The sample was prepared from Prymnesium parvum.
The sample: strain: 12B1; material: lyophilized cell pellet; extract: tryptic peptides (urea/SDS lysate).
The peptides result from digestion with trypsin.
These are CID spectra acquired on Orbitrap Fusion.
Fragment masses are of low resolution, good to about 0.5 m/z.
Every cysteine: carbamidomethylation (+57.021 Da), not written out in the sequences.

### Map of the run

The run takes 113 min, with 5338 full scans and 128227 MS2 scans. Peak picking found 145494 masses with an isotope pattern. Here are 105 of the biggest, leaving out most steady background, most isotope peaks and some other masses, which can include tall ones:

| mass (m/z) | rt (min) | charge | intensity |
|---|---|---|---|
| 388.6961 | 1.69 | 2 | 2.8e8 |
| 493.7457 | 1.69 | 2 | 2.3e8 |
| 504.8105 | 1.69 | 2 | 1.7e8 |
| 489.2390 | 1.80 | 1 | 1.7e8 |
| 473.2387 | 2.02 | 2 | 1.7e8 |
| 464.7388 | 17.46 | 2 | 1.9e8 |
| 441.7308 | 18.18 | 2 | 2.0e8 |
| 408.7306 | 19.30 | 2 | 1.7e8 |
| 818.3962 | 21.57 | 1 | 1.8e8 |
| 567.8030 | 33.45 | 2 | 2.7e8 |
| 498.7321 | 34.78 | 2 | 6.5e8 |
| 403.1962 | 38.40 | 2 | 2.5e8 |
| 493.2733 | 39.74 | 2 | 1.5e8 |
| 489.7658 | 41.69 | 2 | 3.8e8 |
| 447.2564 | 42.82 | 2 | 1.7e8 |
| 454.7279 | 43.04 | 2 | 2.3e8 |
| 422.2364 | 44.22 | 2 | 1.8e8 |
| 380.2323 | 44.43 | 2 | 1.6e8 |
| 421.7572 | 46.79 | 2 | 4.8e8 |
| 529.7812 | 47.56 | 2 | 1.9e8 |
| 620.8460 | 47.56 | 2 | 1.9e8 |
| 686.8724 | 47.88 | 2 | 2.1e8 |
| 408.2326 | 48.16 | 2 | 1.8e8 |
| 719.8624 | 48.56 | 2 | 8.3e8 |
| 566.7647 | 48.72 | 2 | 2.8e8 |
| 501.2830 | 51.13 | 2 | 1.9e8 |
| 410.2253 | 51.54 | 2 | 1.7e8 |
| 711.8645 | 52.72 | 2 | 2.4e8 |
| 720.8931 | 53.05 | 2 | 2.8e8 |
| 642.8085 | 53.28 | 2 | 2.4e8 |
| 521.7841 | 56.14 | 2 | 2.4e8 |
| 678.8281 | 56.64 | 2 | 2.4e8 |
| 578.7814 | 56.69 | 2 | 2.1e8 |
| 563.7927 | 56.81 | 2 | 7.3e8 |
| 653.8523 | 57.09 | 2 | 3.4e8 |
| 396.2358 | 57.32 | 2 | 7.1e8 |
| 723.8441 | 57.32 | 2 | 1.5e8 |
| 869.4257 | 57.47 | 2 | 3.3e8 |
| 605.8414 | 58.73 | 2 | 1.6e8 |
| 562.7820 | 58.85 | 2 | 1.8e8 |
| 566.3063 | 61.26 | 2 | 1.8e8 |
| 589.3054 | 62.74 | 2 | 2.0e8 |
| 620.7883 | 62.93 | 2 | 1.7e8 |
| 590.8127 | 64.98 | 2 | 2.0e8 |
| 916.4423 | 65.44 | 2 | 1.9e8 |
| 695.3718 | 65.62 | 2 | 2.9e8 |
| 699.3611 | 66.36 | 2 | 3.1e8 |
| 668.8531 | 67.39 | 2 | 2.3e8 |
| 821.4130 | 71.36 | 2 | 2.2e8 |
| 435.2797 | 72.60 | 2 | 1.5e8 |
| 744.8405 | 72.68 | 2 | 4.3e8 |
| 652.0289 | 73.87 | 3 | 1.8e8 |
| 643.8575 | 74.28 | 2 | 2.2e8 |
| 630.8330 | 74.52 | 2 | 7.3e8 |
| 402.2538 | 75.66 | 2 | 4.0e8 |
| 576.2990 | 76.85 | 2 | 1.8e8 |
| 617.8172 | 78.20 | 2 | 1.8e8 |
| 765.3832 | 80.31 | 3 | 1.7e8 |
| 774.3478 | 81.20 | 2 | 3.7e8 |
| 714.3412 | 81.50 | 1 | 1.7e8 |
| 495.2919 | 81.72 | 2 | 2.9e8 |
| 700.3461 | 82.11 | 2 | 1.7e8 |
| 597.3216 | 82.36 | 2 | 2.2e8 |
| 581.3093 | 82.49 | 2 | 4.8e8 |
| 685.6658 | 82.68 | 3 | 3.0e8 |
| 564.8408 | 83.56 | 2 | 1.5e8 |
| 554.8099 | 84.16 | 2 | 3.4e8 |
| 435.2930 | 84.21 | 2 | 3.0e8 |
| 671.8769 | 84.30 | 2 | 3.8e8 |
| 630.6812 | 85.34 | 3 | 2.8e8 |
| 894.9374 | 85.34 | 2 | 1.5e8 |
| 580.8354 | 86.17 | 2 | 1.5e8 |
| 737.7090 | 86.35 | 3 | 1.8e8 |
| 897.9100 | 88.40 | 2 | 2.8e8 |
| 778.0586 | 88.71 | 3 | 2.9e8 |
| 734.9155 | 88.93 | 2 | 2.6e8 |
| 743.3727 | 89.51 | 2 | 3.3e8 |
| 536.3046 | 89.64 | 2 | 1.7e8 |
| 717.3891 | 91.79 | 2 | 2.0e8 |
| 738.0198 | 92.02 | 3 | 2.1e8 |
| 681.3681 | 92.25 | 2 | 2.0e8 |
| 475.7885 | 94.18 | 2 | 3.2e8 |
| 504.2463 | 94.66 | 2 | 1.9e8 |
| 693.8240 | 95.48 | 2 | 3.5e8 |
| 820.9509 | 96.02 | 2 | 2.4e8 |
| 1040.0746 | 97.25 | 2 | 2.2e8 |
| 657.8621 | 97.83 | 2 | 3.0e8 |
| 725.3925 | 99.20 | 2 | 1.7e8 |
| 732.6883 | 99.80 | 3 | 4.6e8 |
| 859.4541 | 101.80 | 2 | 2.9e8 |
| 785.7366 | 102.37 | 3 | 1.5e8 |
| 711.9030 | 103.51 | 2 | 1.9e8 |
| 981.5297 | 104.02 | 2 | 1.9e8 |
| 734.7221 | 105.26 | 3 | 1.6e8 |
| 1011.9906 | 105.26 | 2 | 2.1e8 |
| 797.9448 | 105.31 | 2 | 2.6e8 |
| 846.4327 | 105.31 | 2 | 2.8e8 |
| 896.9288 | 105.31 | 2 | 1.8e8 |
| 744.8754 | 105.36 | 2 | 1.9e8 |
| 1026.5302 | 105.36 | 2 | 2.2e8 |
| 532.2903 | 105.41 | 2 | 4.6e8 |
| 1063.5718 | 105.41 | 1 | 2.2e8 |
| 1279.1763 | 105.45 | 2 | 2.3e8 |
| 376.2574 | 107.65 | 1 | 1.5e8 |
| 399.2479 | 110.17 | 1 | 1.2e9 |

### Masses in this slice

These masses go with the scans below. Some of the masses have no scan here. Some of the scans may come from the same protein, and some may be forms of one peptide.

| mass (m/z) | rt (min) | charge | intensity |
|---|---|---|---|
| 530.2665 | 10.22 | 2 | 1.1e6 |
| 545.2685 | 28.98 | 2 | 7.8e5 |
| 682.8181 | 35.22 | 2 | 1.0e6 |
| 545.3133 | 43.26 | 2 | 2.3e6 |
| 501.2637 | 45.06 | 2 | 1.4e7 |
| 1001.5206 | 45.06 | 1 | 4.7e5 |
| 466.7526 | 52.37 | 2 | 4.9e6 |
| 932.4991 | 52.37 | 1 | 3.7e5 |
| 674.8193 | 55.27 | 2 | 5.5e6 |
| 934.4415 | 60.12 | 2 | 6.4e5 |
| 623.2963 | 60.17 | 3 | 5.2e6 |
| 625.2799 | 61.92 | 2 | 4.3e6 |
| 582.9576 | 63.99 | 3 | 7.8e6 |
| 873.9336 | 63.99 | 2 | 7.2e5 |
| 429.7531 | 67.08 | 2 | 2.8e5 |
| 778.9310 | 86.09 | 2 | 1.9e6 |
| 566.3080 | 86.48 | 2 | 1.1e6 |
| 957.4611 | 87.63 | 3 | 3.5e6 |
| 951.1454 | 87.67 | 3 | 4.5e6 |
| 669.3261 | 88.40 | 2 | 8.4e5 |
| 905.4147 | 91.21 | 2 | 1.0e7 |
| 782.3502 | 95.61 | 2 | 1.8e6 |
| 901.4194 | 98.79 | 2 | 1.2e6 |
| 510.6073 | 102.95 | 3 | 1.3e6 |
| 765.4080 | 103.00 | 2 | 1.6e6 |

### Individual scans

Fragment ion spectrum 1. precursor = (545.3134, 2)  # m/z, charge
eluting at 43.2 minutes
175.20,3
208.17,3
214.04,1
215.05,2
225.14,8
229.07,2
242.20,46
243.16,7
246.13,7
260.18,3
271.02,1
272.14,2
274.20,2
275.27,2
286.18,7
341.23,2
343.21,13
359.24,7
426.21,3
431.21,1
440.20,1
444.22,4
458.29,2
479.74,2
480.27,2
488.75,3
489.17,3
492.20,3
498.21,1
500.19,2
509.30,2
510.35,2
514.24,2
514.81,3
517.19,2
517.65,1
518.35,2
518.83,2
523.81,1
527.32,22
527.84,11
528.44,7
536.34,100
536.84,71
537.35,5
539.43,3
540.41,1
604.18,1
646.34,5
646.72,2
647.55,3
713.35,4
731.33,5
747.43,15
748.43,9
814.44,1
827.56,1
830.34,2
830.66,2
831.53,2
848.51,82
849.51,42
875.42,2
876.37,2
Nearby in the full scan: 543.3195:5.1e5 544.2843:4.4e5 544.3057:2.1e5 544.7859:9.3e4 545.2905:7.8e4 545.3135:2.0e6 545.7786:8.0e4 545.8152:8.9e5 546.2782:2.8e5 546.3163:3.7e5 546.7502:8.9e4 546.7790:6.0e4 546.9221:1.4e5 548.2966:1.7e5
Suggested sequence: IQTTTSVLAR
ID confidence: 0.99
Protein: Hydroxymethylglutaryl-CoA synthase (AB1Y20_005048, A0AB34J650)
Assigned peaks: 175.20 = y1; 225.14 = b2-NH3; 229.07 = y2-NH3; 242.20 = b2; 246.13 = y2; 341.23 = y3-H2O; 343.21 = b3; 359.24 = y3; 426.21 = b4-H2O; 444.22 = b4; 458.29 = y4; 488.75 = y9++; 527.32 = b5-H2O or y5-H2O; 536.34 = p-H2O++; 646.34 = y6; 713.35 = b7-H2O; 731.33 = b7; 747.43 = y7; 748.43 = y7 M+1; 848.51 = y8; 849.51 = y8 M+1

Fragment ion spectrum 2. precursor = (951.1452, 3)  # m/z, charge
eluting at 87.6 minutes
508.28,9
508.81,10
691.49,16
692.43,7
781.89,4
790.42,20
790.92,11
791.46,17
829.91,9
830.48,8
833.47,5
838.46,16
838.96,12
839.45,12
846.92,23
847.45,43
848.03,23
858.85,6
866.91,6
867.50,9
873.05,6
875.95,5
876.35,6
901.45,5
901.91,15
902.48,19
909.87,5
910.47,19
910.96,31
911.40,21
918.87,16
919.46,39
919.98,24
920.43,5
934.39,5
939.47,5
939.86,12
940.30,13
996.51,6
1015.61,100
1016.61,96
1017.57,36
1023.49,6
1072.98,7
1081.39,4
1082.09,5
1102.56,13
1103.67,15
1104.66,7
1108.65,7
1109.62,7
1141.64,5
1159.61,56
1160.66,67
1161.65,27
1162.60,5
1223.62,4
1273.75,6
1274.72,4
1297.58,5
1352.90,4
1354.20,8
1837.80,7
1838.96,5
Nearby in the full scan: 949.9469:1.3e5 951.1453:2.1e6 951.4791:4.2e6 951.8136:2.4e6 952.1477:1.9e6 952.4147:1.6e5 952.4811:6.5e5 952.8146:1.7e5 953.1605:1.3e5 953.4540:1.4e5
Suggested sequence: TNNTVTHLNLNENNLGSPGAVSMAAAIK
ID confidence: 0.90
Protein: Uncharacterized protein (AB1Y20_004064, A0AB34J6S8)
Assigned peaks: 508.28 = y11++; 691.49 = y7; 692.43 = y7 M+1; 790.42 = y8; 846.92 = b15++; 901.45 = y10-NH3; 918.87 = b17++; 919.98 = y19-H2O++; 1015.61 = y11; 1102.56 = y12; 1108.65 = b10; 1141.64 = y13-H2O; 1159.61 = y13

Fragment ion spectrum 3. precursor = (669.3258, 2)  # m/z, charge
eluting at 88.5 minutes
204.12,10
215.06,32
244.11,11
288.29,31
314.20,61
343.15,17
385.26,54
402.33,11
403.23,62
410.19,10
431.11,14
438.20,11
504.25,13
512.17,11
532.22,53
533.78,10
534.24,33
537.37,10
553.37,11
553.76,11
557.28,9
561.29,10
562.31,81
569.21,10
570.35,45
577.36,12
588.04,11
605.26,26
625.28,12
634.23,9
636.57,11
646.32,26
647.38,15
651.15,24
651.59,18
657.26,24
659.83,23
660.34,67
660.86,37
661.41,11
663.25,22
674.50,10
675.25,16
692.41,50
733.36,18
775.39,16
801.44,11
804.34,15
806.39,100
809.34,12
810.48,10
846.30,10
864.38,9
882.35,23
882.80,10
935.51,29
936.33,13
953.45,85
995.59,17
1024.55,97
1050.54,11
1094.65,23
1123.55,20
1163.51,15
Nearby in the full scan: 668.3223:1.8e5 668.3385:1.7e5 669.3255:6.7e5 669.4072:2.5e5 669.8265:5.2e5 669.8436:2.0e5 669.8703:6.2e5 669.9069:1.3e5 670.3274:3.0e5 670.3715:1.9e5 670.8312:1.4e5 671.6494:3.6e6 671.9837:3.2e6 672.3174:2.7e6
Suggested sequence: DVVAFNSAMDLR
ID confidence: 0.99
Protein: Hydroxymethylglutaryl-CoA synthase (AB1Y20_005048, A0AB34J650)
Assigned peaks: 215.06 = b2; 288.29 = y2; 314.20 = b3; 385.26 = b4; 403.23 = y3; 504.25 = a5; 532.22 = b5; 534.24 = y4; 562.31 = y10++; 605.26 = y5; 646.32 = b6; 660.34 = p-H2O++; 692.41 = y6; 733.36 = b7; 804.34 = b8; 806.39 = y7; 935.51 = b9; 936.33 = b9 M+1; 953.45 = y8; 1024.55 = y9; 1050.54 = b10; 1123.55 = y10; 1163.51 = b11

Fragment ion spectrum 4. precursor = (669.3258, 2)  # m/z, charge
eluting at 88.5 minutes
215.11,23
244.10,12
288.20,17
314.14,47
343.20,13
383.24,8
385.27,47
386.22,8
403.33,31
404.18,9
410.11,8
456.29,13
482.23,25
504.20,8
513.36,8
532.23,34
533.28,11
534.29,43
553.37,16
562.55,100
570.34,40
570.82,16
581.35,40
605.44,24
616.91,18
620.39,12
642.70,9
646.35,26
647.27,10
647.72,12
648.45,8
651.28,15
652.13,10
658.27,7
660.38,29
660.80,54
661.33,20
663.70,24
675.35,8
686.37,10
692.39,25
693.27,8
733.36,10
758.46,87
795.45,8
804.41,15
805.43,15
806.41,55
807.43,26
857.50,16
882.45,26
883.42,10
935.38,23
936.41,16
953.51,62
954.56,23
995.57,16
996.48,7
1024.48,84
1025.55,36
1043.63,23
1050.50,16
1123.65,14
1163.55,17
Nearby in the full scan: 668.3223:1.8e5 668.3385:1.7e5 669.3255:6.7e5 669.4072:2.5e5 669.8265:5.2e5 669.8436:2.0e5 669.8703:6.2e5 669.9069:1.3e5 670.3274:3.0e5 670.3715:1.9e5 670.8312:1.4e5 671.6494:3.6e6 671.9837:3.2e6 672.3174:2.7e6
The same precursor as scan 3 and at about the same time. Shared peaks include that scan's y4, y5, y6, y7, y8, y9, y10 and y10++.
Suggested sequence: DVVAFNSAMDLR
ID confidence: 0.99
Protein: Hydroxymethylglutaryl-CoA synthase (AB1Y20_005048, A0AB34J650)
Assigned peaks: 215.11 = b2; 288.20 = y2; 314.14 = b3; 385.27 = b4; 403.33 = y3; 404.18 = y3 M+1; 532.23 = b5; 533.28 = b5 M+1; 534.29 = y4; 562.55 = y10++; 605.44 = y5; 646.35 = b6; 647.27 = b6 M+1; 660.80 = p-H2O++; 675.35 = y6-NH3; 692.39 = y6; 693.27 = y6 M+1; 733.36 = b7; 804.41 = b8; 806.41 = y7; 807.43 = y7 M+1; 935.38 = b9; 953.51 = y8; 954.56 = y8 M+1; 1024.48 = y9; 1025.55 = y9 M+1; 1050.50 = b10; 1123.65 = y10; 1163.55 = b11

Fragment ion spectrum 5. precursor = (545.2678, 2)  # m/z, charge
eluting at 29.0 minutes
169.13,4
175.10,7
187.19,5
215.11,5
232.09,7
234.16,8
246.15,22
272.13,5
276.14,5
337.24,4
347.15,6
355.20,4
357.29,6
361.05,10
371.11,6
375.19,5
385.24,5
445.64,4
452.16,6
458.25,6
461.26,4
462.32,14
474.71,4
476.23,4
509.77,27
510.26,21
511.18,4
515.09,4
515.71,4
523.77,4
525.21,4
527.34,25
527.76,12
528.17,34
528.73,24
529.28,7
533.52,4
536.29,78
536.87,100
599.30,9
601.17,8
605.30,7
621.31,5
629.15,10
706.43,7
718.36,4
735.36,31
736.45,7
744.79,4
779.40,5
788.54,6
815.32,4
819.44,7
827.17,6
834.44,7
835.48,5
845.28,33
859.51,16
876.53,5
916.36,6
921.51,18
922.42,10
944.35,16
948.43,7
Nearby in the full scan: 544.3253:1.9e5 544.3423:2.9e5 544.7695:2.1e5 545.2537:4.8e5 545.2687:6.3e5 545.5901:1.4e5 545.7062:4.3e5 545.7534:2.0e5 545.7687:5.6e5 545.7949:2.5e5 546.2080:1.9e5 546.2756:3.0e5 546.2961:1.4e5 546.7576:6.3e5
Suggested sequence: APSVNNCLSK
ID confidence: 0.95
Protein: Hydroxymethylglutaryl-CoA synthase (AB1Y20_005048, A0AB34J650)
Assigned peaks: 169.13 = b2; 234.16 = y2; 337.24 = b4-H2O; 347.15 = y3; 355.20 = b4; 509.77 = y9++; 536.29 = p-H2O++; 621.31 = y5; 718.36 = y6-NH3; 735.36 = y6; 736.45 = y6 M+1; 834.44 = y7; 921.51 = y8; 922.42 = y8 M+1

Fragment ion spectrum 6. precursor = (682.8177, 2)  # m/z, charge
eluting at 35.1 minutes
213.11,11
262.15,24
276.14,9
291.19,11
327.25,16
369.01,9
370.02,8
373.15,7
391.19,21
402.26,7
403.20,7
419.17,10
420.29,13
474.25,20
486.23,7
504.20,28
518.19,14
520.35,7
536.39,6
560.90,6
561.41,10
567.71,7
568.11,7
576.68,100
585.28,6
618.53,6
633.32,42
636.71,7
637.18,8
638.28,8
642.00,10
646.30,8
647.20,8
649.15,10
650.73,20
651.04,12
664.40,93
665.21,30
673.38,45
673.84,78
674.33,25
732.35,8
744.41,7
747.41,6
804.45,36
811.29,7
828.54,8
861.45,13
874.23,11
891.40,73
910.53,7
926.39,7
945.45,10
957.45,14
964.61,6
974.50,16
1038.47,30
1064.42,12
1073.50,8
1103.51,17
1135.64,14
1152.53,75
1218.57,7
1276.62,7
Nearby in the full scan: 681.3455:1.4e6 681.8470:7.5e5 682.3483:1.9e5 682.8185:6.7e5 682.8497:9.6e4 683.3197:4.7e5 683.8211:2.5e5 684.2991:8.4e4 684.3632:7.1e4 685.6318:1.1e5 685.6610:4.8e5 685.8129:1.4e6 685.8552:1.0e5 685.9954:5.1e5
Suggested sequence: VLNM(ox)SGNEIEDK
ID confidence: 0.99
Protein: Uncharacterized protein (AB1Y20_004064, A0AB34J6S8)
Assigned peaks: 213.11 = b2; 262.15 = y2; 327.25 = b3; 373.15 = y3-H2O; 391.19 = y3; 474.25 = b4; 486.23 = y4-H2O; 504.20 = y4; 561.41 = b5; 567.71 = y10-H2O++; 576.68 = y10++; 633.32 = y5; 673.84 = p-H2O++; 732.35 = b7; 747.41 = y6; 804.45 = y7; 861.45 = b8; 891.40 = y8; 957.45 = b9-NH3; 974.50 = b9; 1038.47 = y9; 1103.51 = b10; 1152.53 = y10; 1218.57 = b11

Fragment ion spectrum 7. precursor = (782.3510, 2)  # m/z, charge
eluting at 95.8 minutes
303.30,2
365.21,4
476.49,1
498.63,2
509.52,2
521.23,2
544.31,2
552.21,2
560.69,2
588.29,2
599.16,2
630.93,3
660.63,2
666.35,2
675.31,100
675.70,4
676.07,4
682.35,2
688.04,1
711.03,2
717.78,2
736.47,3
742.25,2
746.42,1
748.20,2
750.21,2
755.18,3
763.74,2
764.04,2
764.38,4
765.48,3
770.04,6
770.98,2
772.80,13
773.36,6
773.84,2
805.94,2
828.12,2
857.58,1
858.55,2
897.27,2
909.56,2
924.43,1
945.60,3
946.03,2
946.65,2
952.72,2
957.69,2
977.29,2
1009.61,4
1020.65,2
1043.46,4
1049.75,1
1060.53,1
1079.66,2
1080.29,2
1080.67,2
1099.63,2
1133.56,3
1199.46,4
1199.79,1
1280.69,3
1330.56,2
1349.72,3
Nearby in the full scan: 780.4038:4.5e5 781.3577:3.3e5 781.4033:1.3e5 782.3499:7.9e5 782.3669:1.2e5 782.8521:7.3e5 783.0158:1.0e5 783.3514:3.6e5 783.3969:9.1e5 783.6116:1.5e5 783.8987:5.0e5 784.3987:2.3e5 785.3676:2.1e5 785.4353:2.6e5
Suggested sequence: DVPGDADEMLGVMSK
ID confidence: 0.99
Protein: Translation initiation factor IF-3 (AB1Y20_004450, A0AB34J0A8)
Assigned peaks: 365.21 = y3; 675.31 = y13++; 773.36 = p-H2O++; 1009.61 = y9; 1043.46 = b10; 1199.46 = b12; 1349.72 = y13

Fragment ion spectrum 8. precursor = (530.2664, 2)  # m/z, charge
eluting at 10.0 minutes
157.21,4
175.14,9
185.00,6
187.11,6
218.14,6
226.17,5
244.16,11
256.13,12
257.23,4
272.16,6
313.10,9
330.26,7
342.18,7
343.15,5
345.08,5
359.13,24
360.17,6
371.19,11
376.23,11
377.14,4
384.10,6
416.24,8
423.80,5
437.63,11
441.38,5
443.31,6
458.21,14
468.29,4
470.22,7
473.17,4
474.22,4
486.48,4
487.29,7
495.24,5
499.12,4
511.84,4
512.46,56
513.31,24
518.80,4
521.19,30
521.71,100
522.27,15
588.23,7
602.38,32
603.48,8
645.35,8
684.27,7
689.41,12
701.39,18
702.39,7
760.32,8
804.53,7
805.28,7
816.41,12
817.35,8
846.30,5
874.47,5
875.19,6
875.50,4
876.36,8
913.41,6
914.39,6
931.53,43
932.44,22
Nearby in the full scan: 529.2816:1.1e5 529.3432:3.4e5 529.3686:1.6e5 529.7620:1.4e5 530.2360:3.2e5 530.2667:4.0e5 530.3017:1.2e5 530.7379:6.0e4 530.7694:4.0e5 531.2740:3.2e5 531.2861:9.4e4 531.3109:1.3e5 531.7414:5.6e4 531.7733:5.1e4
Suggested sequence: KDDVPEASAK
ID confidence: 0.99
Protein: Uncharacterized protein (AB1Y20_003363, A0AB34JEC5)
Assigned peaks: 218.14 = y2; 226.17 = b2-H2O; 244.16 = b2; 342.18 = b3-NH3; 359.13 = b3; 360.17 = b3 M+1; 376.23 = y4; 377.14 = y4 M+1; 458.21 = b4; 487.29 = y5-H2O; 521.71 = p-H2O++; 602.38 = y6; 603.48 = y6 M+1; 701.39 = y7; 702.39 = y7 M+1; 816.41 = y8; 817.35 = y8 M+1; 931.53 = y9; 932.44 = y9 M+1

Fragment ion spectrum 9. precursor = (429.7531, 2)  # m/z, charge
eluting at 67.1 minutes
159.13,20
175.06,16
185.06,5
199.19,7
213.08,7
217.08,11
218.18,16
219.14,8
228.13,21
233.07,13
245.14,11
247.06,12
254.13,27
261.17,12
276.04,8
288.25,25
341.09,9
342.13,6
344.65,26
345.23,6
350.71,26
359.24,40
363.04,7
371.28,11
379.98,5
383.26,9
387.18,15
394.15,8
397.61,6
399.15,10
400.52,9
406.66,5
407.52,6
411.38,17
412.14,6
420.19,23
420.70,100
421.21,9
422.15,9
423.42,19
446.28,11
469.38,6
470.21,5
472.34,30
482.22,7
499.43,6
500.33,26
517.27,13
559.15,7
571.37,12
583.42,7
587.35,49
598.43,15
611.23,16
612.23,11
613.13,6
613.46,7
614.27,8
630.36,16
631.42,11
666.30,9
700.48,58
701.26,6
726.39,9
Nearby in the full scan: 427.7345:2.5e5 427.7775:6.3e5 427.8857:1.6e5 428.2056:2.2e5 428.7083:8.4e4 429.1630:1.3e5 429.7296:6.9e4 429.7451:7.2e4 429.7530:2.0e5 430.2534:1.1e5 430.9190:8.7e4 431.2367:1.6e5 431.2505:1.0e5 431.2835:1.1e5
Suggested sequence: ASLDLALR
ID confidence: 0.99
Protein: Uncharacterized protein (AB1Y20_013653, A0AB34IJ93)
Assigned peaks: 159.13 = b2; 175.06 = y1; 254.13 = b3-H2O; 288.25 = y2; 350.71 = y6++; 359.24 = y3; 387.18 = b4; 420.70 = p-H2O++; 472.34 = y4; 482.22 = b5-H2O; 500.33 = b5; 571.37 = b6; 587.35 = y5; 700.48 = y6

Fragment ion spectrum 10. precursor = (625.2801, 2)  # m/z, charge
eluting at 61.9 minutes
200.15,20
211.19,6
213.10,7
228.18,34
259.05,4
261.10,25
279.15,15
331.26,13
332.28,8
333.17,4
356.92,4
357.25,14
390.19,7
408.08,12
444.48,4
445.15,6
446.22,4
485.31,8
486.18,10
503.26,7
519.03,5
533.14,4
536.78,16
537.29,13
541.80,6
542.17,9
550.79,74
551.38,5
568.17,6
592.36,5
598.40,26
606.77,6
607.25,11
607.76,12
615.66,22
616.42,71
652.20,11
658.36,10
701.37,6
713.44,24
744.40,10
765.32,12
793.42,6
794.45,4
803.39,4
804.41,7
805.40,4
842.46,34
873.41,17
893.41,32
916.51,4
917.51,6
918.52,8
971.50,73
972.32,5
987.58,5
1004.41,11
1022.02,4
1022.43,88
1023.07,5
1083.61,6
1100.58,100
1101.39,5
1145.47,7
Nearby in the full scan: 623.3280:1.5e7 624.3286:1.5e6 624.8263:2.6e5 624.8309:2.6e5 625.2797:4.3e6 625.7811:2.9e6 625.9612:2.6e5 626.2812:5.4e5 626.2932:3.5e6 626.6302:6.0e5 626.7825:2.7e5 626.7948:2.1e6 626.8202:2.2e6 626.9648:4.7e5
Suggested sequence: NLEKLDEEEM
ID confidence: 0.99
Protein: Uncharacterized protein (AB1Y20_009195, A0AB34K356)
Assigned peaks: 200.15 = a2; 211.19 = b2-NH3; 228.18 = b2; 261.10 = y2-H2O; 279.15 = y2; 357.25 = b3; 390.19 = y3-H2O; 408.08 = y3; 485.31 = b4; 537.29 = y4; 550.79 = b9++; 598.40 = b5; 616.42 = p-H2O++; 652.20 = y5; 713.44 = b6; 765.32 = y6; 842.46 = b7; 893.41 = y7; 971.50 = b8; 972.32 = b8 M+1; 1004.41 = y8-H2O; 1022.43 = y8; 1083.61 = b9-NH3; 1100.58 = b9; 1101.39 = b9 M+1

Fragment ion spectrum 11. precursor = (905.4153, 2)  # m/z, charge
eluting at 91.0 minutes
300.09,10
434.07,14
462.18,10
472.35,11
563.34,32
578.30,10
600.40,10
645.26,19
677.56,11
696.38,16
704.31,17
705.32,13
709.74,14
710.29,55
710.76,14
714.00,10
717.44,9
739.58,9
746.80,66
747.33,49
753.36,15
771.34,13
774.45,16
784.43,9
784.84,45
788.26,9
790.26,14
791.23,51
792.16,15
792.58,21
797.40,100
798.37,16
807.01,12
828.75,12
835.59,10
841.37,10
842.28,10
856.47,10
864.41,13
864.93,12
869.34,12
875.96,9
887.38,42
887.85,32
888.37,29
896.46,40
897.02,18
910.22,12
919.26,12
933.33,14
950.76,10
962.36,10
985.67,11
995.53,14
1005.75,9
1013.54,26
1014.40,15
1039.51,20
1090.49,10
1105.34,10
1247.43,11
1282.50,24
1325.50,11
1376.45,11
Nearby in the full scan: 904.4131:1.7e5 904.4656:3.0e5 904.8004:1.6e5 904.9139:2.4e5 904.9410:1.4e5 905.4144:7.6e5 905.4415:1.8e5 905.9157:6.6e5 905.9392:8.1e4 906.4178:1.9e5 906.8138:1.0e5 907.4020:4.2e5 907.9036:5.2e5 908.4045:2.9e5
Suggested sequence: DTTPINEEISFEQMR
ID confidence: 0.99
Protein: Translation initiation factor IF-3 (AB1Y20_004450, A0AB34J0A8)
Assigned peaks: 300.09 = b3-H2O; 434.07 = y3; 563.34 = y4; 710.29 = y5; 746.80 = y12++; 753.36 = b7-H2O; 771.34 = b7; 797.40 = y6; 798.37 = y6 M+1; 896.46 = p-H2O++; 995.53 = b9-H2O; 1013.54 = b9; 1014.40 = b9 M+1; 1039.51 = y8; 1247.43 = b11; 1282.50 = y10; 1376.45 = b12

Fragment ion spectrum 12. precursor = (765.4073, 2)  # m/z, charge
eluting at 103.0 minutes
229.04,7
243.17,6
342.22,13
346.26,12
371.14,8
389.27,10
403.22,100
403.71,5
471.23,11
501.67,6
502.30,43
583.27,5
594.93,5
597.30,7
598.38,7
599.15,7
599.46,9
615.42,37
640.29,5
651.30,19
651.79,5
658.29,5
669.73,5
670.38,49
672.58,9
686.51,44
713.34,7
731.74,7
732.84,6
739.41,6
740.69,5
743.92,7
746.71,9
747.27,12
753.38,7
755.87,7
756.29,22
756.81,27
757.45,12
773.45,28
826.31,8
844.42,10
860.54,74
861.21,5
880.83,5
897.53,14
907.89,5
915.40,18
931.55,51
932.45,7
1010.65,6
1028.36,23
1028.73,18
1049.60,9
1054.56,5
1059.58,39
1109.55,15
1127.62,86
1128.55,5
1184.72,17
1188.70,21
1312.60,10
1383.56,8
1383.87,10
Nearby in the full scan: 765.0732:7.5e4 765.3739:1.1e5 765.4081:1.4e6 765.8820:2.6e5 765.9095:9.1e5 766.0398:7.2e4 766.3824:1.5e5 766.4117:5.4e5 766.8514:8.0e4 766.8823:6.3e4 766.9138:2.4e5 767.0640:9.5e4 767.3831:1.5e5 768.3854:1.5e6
Suggested sequence: DLLEQASSALVGQAK
ID confidence: 0.99
Protein: Uncharacterized protein (AB1Y20_003363, A0AB34JEC5)
Assigned peaks: 229.04 = b2; 342.22 = b3; 346.26 = y3; 403.22 = y4; 471.23 = b4; 502.30 = y5; 594.93 = y12++; 598.38 = y6-NH3; 599.46 = b5; 615.42 = y6; 651.30 = y13++; 670.38 = b6; 686.51 = y7; 739.41 = b7-H2O; 756.29 = p-H2O++; 773.45 = y8; 826.31 = b8-H2O; 844.42 = b8; 860.54 = y9; 897.53 = b9-H2O; 915.40 = b9; 931.55 = y10; 932.45 = y10 M+1; 1010.65 = b10-H2O; 1059.58 = y11; 1109.55 = b11-H2O; 1127.62 = b11; 1128.55 = b11 M+1; 1184.72 = b12; 1188.70 = y12; 1312.60 = b13; 1383.87 = b14

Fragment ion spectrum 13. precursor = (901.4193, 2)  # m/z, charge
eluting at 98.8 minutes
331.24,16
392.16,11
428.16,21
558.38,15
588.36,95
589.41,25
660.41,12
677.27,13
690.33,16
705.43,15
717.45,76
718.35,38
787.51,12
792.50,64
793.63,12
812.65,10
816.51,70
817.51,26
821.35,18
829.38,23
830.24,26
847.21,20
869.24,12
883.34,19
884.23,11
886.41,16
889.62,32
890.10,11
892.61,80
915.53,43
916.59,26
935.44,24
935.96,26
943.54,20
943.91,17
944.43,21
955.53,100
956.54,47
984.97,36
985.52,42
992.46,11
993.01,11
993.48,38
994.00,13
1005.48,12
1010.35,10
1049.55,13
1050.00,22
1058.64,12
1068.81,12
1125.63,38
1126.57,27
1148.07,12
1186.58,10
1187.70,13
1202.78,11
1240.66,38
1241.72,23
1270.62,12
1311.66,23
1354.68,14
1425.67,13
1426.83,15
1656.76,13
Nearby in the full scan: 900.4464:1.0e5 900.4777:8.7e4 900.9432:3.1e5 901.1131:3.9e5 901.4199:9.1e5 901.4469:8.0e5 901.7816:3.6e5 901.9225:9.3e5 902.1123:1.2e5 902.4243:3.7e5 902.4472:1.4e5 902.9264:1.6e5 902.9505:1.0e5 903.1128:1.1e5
Suggested sequence: GNGFDADGLYSM(ox)VQALK
ID confidence: 0.99
Protein: Uncharacterized protein (AB1Y20_004064, A0AB34J6S8)
Assigned peaks: 331.24 = y3; 558.38 = y5; 677.27 = b7; 705.43 = y6; 787.51 = y14++; 792.50 = y7; 793.63 = y7 M+1; 829.38 = b9-H2O; 892.61 = p-H2O++; 955.53 = y8; 956.54 = y8 M+1; 992.46 = b10-H2O; 1010.35 = b10; 1125.63 = y10; 1126.57 = y10 M+1; 1240.66 = y11; 1241.72 = y11 M+1; 1311.66 = y12; 1426.83 = y13

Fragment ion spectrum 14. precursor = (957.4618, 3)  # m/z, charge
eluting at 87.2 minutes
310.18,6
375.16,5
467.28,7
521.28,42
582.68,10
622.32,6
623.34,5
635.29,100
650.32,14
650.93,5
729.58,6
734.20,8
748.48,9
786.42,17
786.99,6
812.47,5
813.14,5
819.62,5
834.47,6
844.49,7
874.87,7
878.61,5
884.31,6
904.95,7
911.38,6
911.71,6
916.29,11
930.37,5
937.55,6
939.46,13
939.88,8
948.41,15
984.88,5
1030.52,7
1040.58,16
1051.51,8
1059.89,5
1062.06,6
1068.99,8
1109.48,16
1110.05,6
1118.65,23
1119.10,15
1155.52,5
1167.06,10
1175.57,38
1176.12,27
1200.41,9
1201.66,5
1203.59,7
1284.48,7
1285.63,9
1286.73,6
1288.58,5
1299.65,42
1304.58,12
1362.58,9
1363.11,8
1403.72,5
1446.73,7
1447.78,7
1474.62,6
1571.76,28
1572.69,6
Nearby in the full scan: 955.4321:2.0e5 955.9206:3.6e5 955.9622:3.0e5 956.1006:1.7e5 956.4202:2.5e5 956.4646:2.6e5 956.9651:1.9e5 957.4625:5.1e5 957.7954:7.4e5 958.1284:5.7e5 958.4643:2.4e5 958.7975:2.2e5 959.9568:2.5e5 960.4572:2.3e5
Suggested sequence: TTSEGHGGTTTVAVPAVTYEYLNPNYK
ID confidence: 0.99
Protein: Uncharacterized protein (AB1Y20_004064, A0AB34J6S8)
Assigned peaks: 310.18 = y2; 521.28 = y4; 635.29 = y5; 650.32 = b14++; 748.48 = y6; 786.42 = y13++; 834.47 = b18++; 916.29 = b19++; 1030.52 = b11; 1040.58 = y8; 1062.06 = b21++; 1109.48 = b22-H2O++; 1118.65 = b22++; 1167.06 = b23-NH3++ or b23-H2O++; 1175.57 = b23++; 1200.41 = b13; 1203.59 = y9; 1299.65 = b14; 1304.58 = y10; 1362.58 = b26++; 1403.72 = y11; 1474.62 = y12; 1571.76 = y13; 1572.69 = y13 M+1

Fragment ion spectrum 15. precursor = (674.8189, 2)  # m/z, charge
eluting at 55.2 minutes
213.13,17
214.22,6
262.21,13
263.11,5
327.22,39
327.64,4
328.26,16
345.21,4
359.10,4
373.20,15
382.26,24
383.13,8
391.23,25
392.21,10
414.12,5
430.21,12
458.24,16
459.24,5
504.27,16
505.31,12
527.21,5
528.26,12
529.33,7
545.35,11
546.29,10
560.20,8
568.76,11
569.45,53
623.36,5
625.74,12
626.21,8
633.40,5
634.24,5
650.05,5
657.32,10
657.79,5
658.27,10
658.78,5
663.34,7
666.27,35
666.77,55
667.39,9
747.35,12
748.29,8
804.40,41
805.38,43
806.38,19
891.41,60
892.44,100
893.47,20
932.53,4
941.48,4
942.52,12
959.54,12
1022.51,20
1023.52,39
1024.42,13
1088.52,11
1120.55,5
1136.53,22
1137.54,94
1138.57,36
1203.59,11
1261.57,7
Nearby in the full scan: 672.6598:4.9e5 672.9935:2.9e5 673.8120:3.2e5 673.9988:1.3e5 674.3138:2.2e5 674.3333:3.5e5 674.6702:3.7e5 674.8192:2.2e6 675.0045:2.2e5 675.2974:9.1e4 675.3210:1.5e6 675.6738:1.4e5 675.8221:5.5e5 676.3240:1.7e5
Against scan 6, the neutral mass is about 16.00 Da lighter. Recurring here: that scan's b3, y2, y3, y4, y5, y6, y7 and y8. Shifted by that mass, divided by the ion's charge: scan 6's b4 to 458.24, b5 to 545.35, y9 to 1022.51, y10 to 1136.53, y10++ to 568.76.
Suggested sequence: VLNMSGNEIEDK
ID confidence: 0.99
Protein: Uncharacterized protein (AB1Y20_004064, A0AB34J6S8)
Assigned peaks: 213.13 = b2; 262.21 = y2; 327.22 = b3; 373.20 = y3-H2O; 391.23 = y3; 430.21 = a4; 458.24 = b4; 459.24 = b4 M+1; 504.27 = y4; 527.21 = b5-H2O; 528.26 = b5-NH3; 545.35 = b5; 568.76 = y10++; 633.40 = y5; 666.27 = p-H2O++; 666.77 = p-NH3++; 747.35 = y6; 804.40 = y7; 891.41 = y8; 941.48 = b9-NH3; 1022.51 = y9; 1136.53 = y10

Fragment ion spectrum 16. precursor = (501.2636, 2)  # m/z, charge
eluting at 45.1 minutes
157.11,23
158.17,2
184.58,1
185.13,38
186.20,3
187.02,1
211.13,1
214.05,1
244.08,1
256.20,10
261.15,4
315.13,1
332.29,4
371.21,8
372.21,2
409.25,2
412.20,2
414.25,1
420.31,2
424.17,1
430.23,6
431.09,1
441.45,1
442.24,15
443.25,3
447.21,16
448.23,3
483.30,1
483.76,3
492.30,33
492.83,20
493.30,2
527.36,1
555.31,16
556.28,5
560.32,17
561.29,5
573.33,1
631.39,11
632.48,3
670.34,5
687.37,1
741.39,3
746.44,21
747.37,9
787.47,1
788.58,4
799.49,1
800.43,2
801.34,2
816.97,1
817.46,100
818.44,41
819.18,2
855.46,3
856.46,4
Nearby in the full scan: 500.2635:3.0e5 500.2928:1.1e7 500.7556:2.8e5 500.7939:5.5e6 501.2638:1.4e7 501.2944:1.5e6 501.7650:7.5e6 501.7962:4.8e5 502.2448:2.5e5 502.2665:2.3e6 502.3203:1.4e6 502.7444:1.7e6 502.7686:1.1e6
Suggested sequence: AIADALDANK
ID confidence: 0.99
Protein: Uncharacterized protein (AB1Y20_004064, A0AB34J6S8)
Assigned peaks: 157.11 = a2; 185.13 = b2; 256.20 = b3; 261.15 = y2; 332.29 = y3; 371.21 = b4; 372.21 = b4 M+1; 409.25 = y8++; 430.23 = y4-NH3; 431.09 = y4-NH3 M+1; 442.24 = b5; 443.25 = b5 M+1; 447.21 = y4; 448.23 = y4 M+1; 492.30 = p-H2O++; 555.31 = b6; 556.28 = b6 M+1; 560.32 = y5; 561.29 = y5 M+1; 631.39 = y6; 632.48 = y6 M+1; 670.34 = b7; 741.39 = b8; 746.44 = y7; 747.37 = y7 M+1; 800.43 = y8-NH3; 817.46 = y8; 818.44 = y8 M+1; 855.46 = b9

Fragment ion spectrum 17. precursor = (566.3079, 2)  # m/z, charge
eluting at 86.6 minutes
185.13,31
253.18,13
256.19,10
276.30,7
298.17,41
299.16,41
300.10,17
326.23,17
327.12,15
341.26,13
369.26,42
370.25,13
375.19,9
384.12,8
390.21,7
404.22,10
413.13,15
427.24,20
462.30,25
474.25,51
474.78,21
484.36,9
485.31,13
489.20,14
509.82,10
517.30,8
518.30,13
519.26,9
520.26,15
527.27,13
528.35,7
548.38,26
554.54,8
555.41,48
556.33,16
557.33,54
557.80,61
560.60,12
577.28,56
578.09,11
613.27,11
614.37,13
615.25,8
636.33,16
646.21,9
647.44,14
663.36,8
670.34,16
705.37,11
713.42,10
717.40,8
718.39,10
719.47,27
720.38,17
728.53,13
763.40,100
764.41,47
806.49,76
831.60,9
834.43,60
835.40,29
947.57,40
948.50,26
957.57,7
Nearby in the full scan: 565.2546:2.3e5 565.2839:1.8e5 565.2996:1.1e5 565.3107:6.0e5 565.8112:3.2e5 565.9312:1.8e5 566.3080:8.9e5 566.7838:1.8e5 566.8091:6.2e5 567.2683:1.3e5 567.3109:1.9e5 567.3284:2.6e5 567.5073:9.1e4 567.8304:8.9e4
Suggested sequence: LALAWDSSIR
ID confidence: 0.99
Protein: Uncharacterized protein (AB1Y20_003363, A0AB34JEC5)
Assigned peaks: 185.13 = b2; 298.17 = b3; 341.26 = a4; 369.26 = b4; 370.25 = b4 M+1; 375.19 = y3; 462.30 = y4; 474.25 = y8++; 509.82 = y9++; 555.41 = b5; 556.33 = b5 M+1; 557.80 = p-H2O++; 577.28 = y5; 578.09 = y5 M+1; 670.34 = b6; 763.40 = y6; 764.41 = y6 M+1; 834.43 = y7; 835.40 = y7 M+1; 947.57 = y8; 948.50 = y8 M+1; 957.57 = b9

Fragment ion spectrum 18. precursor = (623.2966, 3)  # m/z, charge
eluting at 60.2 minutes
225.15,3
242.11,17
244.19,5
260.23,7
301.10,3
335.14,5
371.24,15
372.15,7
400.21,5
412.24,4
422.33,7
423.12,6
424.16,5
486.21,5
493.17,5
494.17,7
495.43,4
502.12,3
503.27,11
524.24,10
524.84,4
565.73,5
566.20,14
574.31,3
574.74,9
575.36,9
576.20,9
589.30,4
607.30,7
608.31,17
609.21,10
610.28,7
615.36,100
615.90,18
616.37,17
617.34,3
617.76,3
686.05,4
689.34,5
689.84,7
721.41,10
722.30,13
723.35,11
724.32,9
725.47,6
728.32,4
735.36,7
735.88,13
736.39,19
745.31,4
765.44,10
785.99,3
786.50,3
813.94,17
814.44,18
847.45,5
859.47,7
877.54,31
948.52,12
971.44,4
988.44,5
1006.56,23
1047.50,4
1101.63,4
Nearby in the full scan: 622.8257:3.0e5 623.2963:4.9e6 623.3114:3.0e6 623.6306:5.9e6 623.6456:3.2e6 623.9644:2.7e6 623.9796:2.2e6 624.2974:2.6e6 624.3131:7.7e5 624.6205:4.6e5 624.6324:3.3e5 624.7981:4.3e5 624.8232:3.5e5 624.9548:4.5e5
Suggested sequence: IKNDDPTYTVLDASCR
ID confidence: 0.99
Protein: Uncharacterized protein (AB1Y20_004064, A0AB34J6S8)
Assigned peaks: 242.11 = b2; 335.14 = y2; 422.33 = y3; 493.17 = y4; 524.84 = b9++; 574.74 = b10++; 608.31 = y5; 721.41 = y6; 813.94 = y14++; 847.45 = b15++; 877.54 = y15++

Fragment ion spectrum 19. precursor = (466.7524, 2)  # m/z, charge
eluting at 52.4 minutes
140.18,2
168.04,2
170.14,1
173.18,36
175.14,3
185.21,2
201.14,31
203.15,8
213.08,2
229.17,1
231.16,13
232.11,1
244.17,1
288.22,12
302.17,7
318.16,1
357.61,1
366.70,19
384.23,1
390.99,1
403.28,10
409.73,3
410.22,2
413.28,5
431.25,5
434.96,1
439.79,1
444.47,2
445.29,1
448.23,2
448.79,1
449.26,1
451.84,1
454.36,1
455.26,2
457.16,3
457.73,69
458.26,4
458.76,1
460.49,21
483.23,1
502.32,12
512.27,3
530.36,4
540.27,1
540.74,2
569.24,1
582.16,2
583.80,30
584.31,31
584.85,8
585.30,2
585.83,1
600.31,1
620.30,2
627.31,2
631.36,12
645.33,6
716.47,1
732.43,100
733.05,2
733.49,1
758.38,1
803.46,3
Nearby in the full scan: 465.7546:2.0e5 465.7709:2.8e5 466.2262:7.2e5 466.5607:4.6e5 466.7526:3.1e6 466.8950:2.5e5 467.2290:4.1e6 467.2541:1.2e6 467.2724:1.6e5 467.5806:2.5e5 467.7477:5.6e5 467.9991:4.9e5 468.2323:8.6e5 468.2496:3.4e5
Suggested sequence: SITEVDLR
ID confidence: 0.99
Protein: Uncharacterized protein (AB1Y20_004064, A0AB34J6S8)
Assigned peaks: 173.18 = a2; 175.14 = y1; 201.14 = b2; 288.22 = y2; 302.17 = b3; 366.70 = y6++; 403.28 = y3; 413.28 = b4-H2O; 431.25 = b4; 457.73 = p-H2O++; 502.32 = y4; 512.27 = b5-H2O; 530.36 = b5; 631.36 = y5; 645.33 = b6; 732.43 = y6

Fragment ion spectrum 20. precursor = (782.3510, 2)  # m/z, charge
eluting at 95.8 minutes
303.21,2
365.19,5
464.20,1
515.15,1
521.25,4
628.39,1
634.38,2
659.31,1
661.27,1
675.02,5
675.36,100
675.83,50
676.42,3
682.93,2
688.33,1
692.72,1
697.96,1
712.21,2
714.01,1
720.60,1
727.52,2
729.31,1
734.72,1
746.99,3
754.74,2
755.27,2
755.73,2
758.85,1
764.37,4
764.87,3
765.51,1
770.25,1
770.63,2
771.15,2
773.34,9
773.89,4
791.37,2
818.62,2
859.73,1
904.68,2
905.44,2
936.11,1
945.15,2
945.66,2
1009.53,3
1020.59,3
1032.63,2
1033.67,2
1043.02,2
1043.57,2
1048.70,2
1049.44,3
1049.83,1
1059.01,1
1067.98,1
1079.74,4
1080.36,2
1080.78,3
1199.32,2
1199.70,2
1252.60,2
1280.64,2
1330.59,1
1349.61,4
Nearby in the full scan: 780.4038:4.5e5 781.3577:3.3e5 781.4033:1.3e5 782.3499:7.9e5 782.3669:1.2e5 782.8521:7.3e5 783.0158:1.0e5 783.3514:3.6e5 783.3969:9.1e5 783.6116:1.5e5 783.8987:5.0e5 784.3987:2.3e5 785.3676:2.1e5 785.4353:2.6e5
Same precursor as scan 7 and at about the same time. The peaks in common include scan 7's b10, b12, y3, y9, y13 and y13++.
Suggested sequence: DVPGDADEMLGVMSK
ID confidence: 0.99
Protein: Translation initiation factor IF-3 (AB1Y20_004450, A0AB34J0A8)
Assigned peaks: 365.19 = y3; 521.25 = y5; 675.36 = y13++; 773.34 = p-H2O++; 1009.53 = y9; 1043.57 = b10; 1080.36 = y10; 1199.70 = b12; 1349.61 = y13

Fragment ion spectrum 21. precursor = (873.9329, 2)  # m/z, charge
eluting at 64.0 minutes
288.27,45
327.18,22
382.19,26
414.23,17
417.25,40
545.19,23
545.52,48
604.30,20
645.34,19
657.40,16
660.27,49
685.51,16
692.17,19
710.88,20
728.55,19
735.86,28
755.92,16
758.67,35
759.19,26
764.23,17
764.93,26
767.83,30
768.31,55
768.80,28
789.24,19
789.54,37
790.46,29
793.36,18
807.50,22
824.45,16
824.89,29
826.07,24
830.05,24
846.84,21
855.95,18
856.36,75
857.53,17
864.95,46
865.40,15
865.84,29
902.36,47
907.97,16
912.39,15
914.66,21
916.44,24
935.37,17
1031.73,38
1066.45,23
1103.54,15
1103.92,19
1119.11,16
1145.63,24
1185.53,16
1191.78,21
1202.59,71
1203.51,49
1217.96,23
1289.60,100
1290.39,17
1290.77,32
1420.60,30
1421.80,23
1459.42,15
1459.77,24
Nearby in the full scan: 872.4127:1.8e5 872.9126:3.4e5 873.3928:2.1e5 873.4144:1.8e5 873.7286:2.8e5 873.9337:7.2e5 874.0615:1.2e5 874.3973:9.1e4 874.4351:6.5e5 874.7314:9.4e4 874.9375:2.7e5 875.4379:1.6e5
Relative to scan 15, this peptide measures about 398.23 Da heavier. Shared peaks include scan 15's b3. Shifted by that mass: that scan's y2 to 660.27 (y5 here), y3 to 789.54 (y6 here), y4 to 902.36 (y7 here), y5 to 1031.73 (y8 here), y6 to 1145.63 (y9 here).
Suggested sequence: VLNMSGNEIEDKELR
ID confidence: 0.99
Protein: Uncharacterized protein (AB1Y20_004064, A0AB34J6S8)
Assigned peaks: 288.27 = y2; 327.18 = b3; 417.25 = y3; 545.19 = b5 or y4; 645.34 = y11++; 660.27 = y5; 710.88 = y12++; 768.31 = y13++; 789.54 = y6; 824.45 = y14++; 864.95 = p-H2O++; 902.36 = y7; 1031.73 = y8; 1145.63 = y9; 1185.53 = b11-NH3 or y10-NH3; 1202.59 = y10; 1203.51 = y10 M+1; 1289.60 = y11; 1420.60 = y12; 1421.80 = y12 M+1; 1459.77 = b13

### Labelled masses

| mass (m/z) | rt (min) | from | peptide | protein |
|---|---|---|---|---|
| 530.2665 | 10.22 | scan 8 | KDDVPEASAK | Uncharacterized protein (A0AB34JEC5) |
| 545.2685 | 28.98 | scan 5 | APSVNNCLSK | Hydroxymethylglutaryl-CoA synthase (A0AB34J650) |
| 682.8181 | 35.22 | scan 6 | VLNM(ox)SGNEIEDK | Uncharacterized protein (A0AB34J6S8) |
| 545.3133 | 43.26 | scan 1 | IQTTTSVLAR | Hydroxymethylglutaryl-CoA synthase (A0AB34J650) |
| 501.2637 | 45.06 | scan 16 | AIADALDANK | Uncharacterized protein (A0AB34J6S8) |
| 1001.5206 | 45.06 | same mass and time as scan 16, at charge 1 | AIADALDANK | Uncharacterized protein (A0AB34J6S8) |
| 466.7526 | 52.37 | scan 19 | SITEVDLR | Uncharacterized protein (A0AB34J6S8) |
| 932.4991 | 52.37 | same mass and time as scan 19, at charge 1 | SITEVDLR | Uncharacterized protein (A0AB34J6S8) |
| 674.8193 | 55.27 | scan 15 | VLNMSGNEIEDK | Uncharacterized protein (A0AB34J6S8) |
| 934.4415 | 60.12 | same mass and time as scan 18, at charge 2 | IKNDDPTYTVLDASCR | Uncharacterized protein (A0AB34J6S8) |
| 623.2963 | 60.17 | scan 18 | IKNDDPTYTVLDASCR | Uncharacterized protein (A0AB34J6S8) |
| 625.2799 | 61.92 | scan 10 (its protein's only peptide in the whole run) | NLEKLDEEEM | Uncharacterized protein (A0AB34K356) (rests on one peptide) |
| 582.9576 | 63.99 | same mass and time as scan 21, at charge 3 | VLNMSGNEIEDKELR | Uncharacterized protein (A0AB34J6S8) |
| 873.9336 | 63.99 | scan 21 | VLNMSGNEIEDKELR | Uncharacterized protein (A0AB34J6S8) |
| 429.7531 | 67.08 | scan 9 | ASLDLALR | Uncharacterized protein (A0AB34IJ93) |
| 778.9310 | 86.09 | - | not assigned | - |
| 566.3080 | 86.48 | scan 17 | LALAWDSSIR | Uncharacterized protein (A0AB34JEC5) |
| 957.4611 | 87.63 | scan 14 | TTSEGHGGTTTVAVPAVTYEYLNPNYK | Uncharacterized protein (A0AB34J6S8) |
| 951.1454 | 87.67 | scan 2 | TNNTVTHLNLNENNLGSPGAVSMAAAIK | Uncharacterized protein (A0AB34J6S8) |
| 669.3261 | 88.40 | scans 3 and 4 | DVVAFNSAMDLR | Hydroxymethylglutaryl-CoA synthase (A0AB34J650) |
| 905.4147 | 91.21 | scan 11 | DTTPINEEISFEQMR | Translation initiation factor IF-3 (A0AB34J0A8) |
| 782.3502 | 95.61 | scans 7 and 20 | DVPGDADEMLGVMSK | Translation initiation factor IF-3 (A0AB34J0A8) |
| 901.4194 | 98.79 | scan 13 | GNGFDADGLYSM(ox)VQALK | Uncharacterized protein (A0AB34J6S8) |
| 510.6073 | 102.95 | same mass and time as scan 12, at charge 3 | DLLEQASSALVGQAK | Uncharacterized protein (A0AB34JEC5) |
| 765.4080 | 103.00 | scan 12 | DLLEQASSALVGQAK | Uncharacterized protein (A0AB34JEC5) |

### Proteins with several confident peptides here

- Scans 1, 3, 4 and 5: 3 peptides of Hydroxymethylglutaryl-CoA synthase (AB1Y20_005048, A0AB34J650). These scans cover residues 372-381, 391-400 and 408-419 of its 459 residues.
- Scans 2, 6, 13, 14, 15, 16, 18, 19 and 21: 8 peptides of Uncharacterized protein (AB1Y20_004064, A0AB34J6S8). These scans cover residues 6-32, 56-71, 90-114, 143-170, 192-201 and 205-219 of its 227 residues.
- Scans 7, 11 and 20: 2 peptides of Translation initiation factor IF-3 (AB1Y20_004450, A0AB34J0A8). These scans cover residues 77-91 and 95-109 of its 250 residues.
- Scans 8, 12 and 17: 3 peptides of Uncharacterized protein (AB1Y20_003363, A0AB34JEC5). These scans cover residues 107-116, 118-132 and 158-167 of its 192 residues.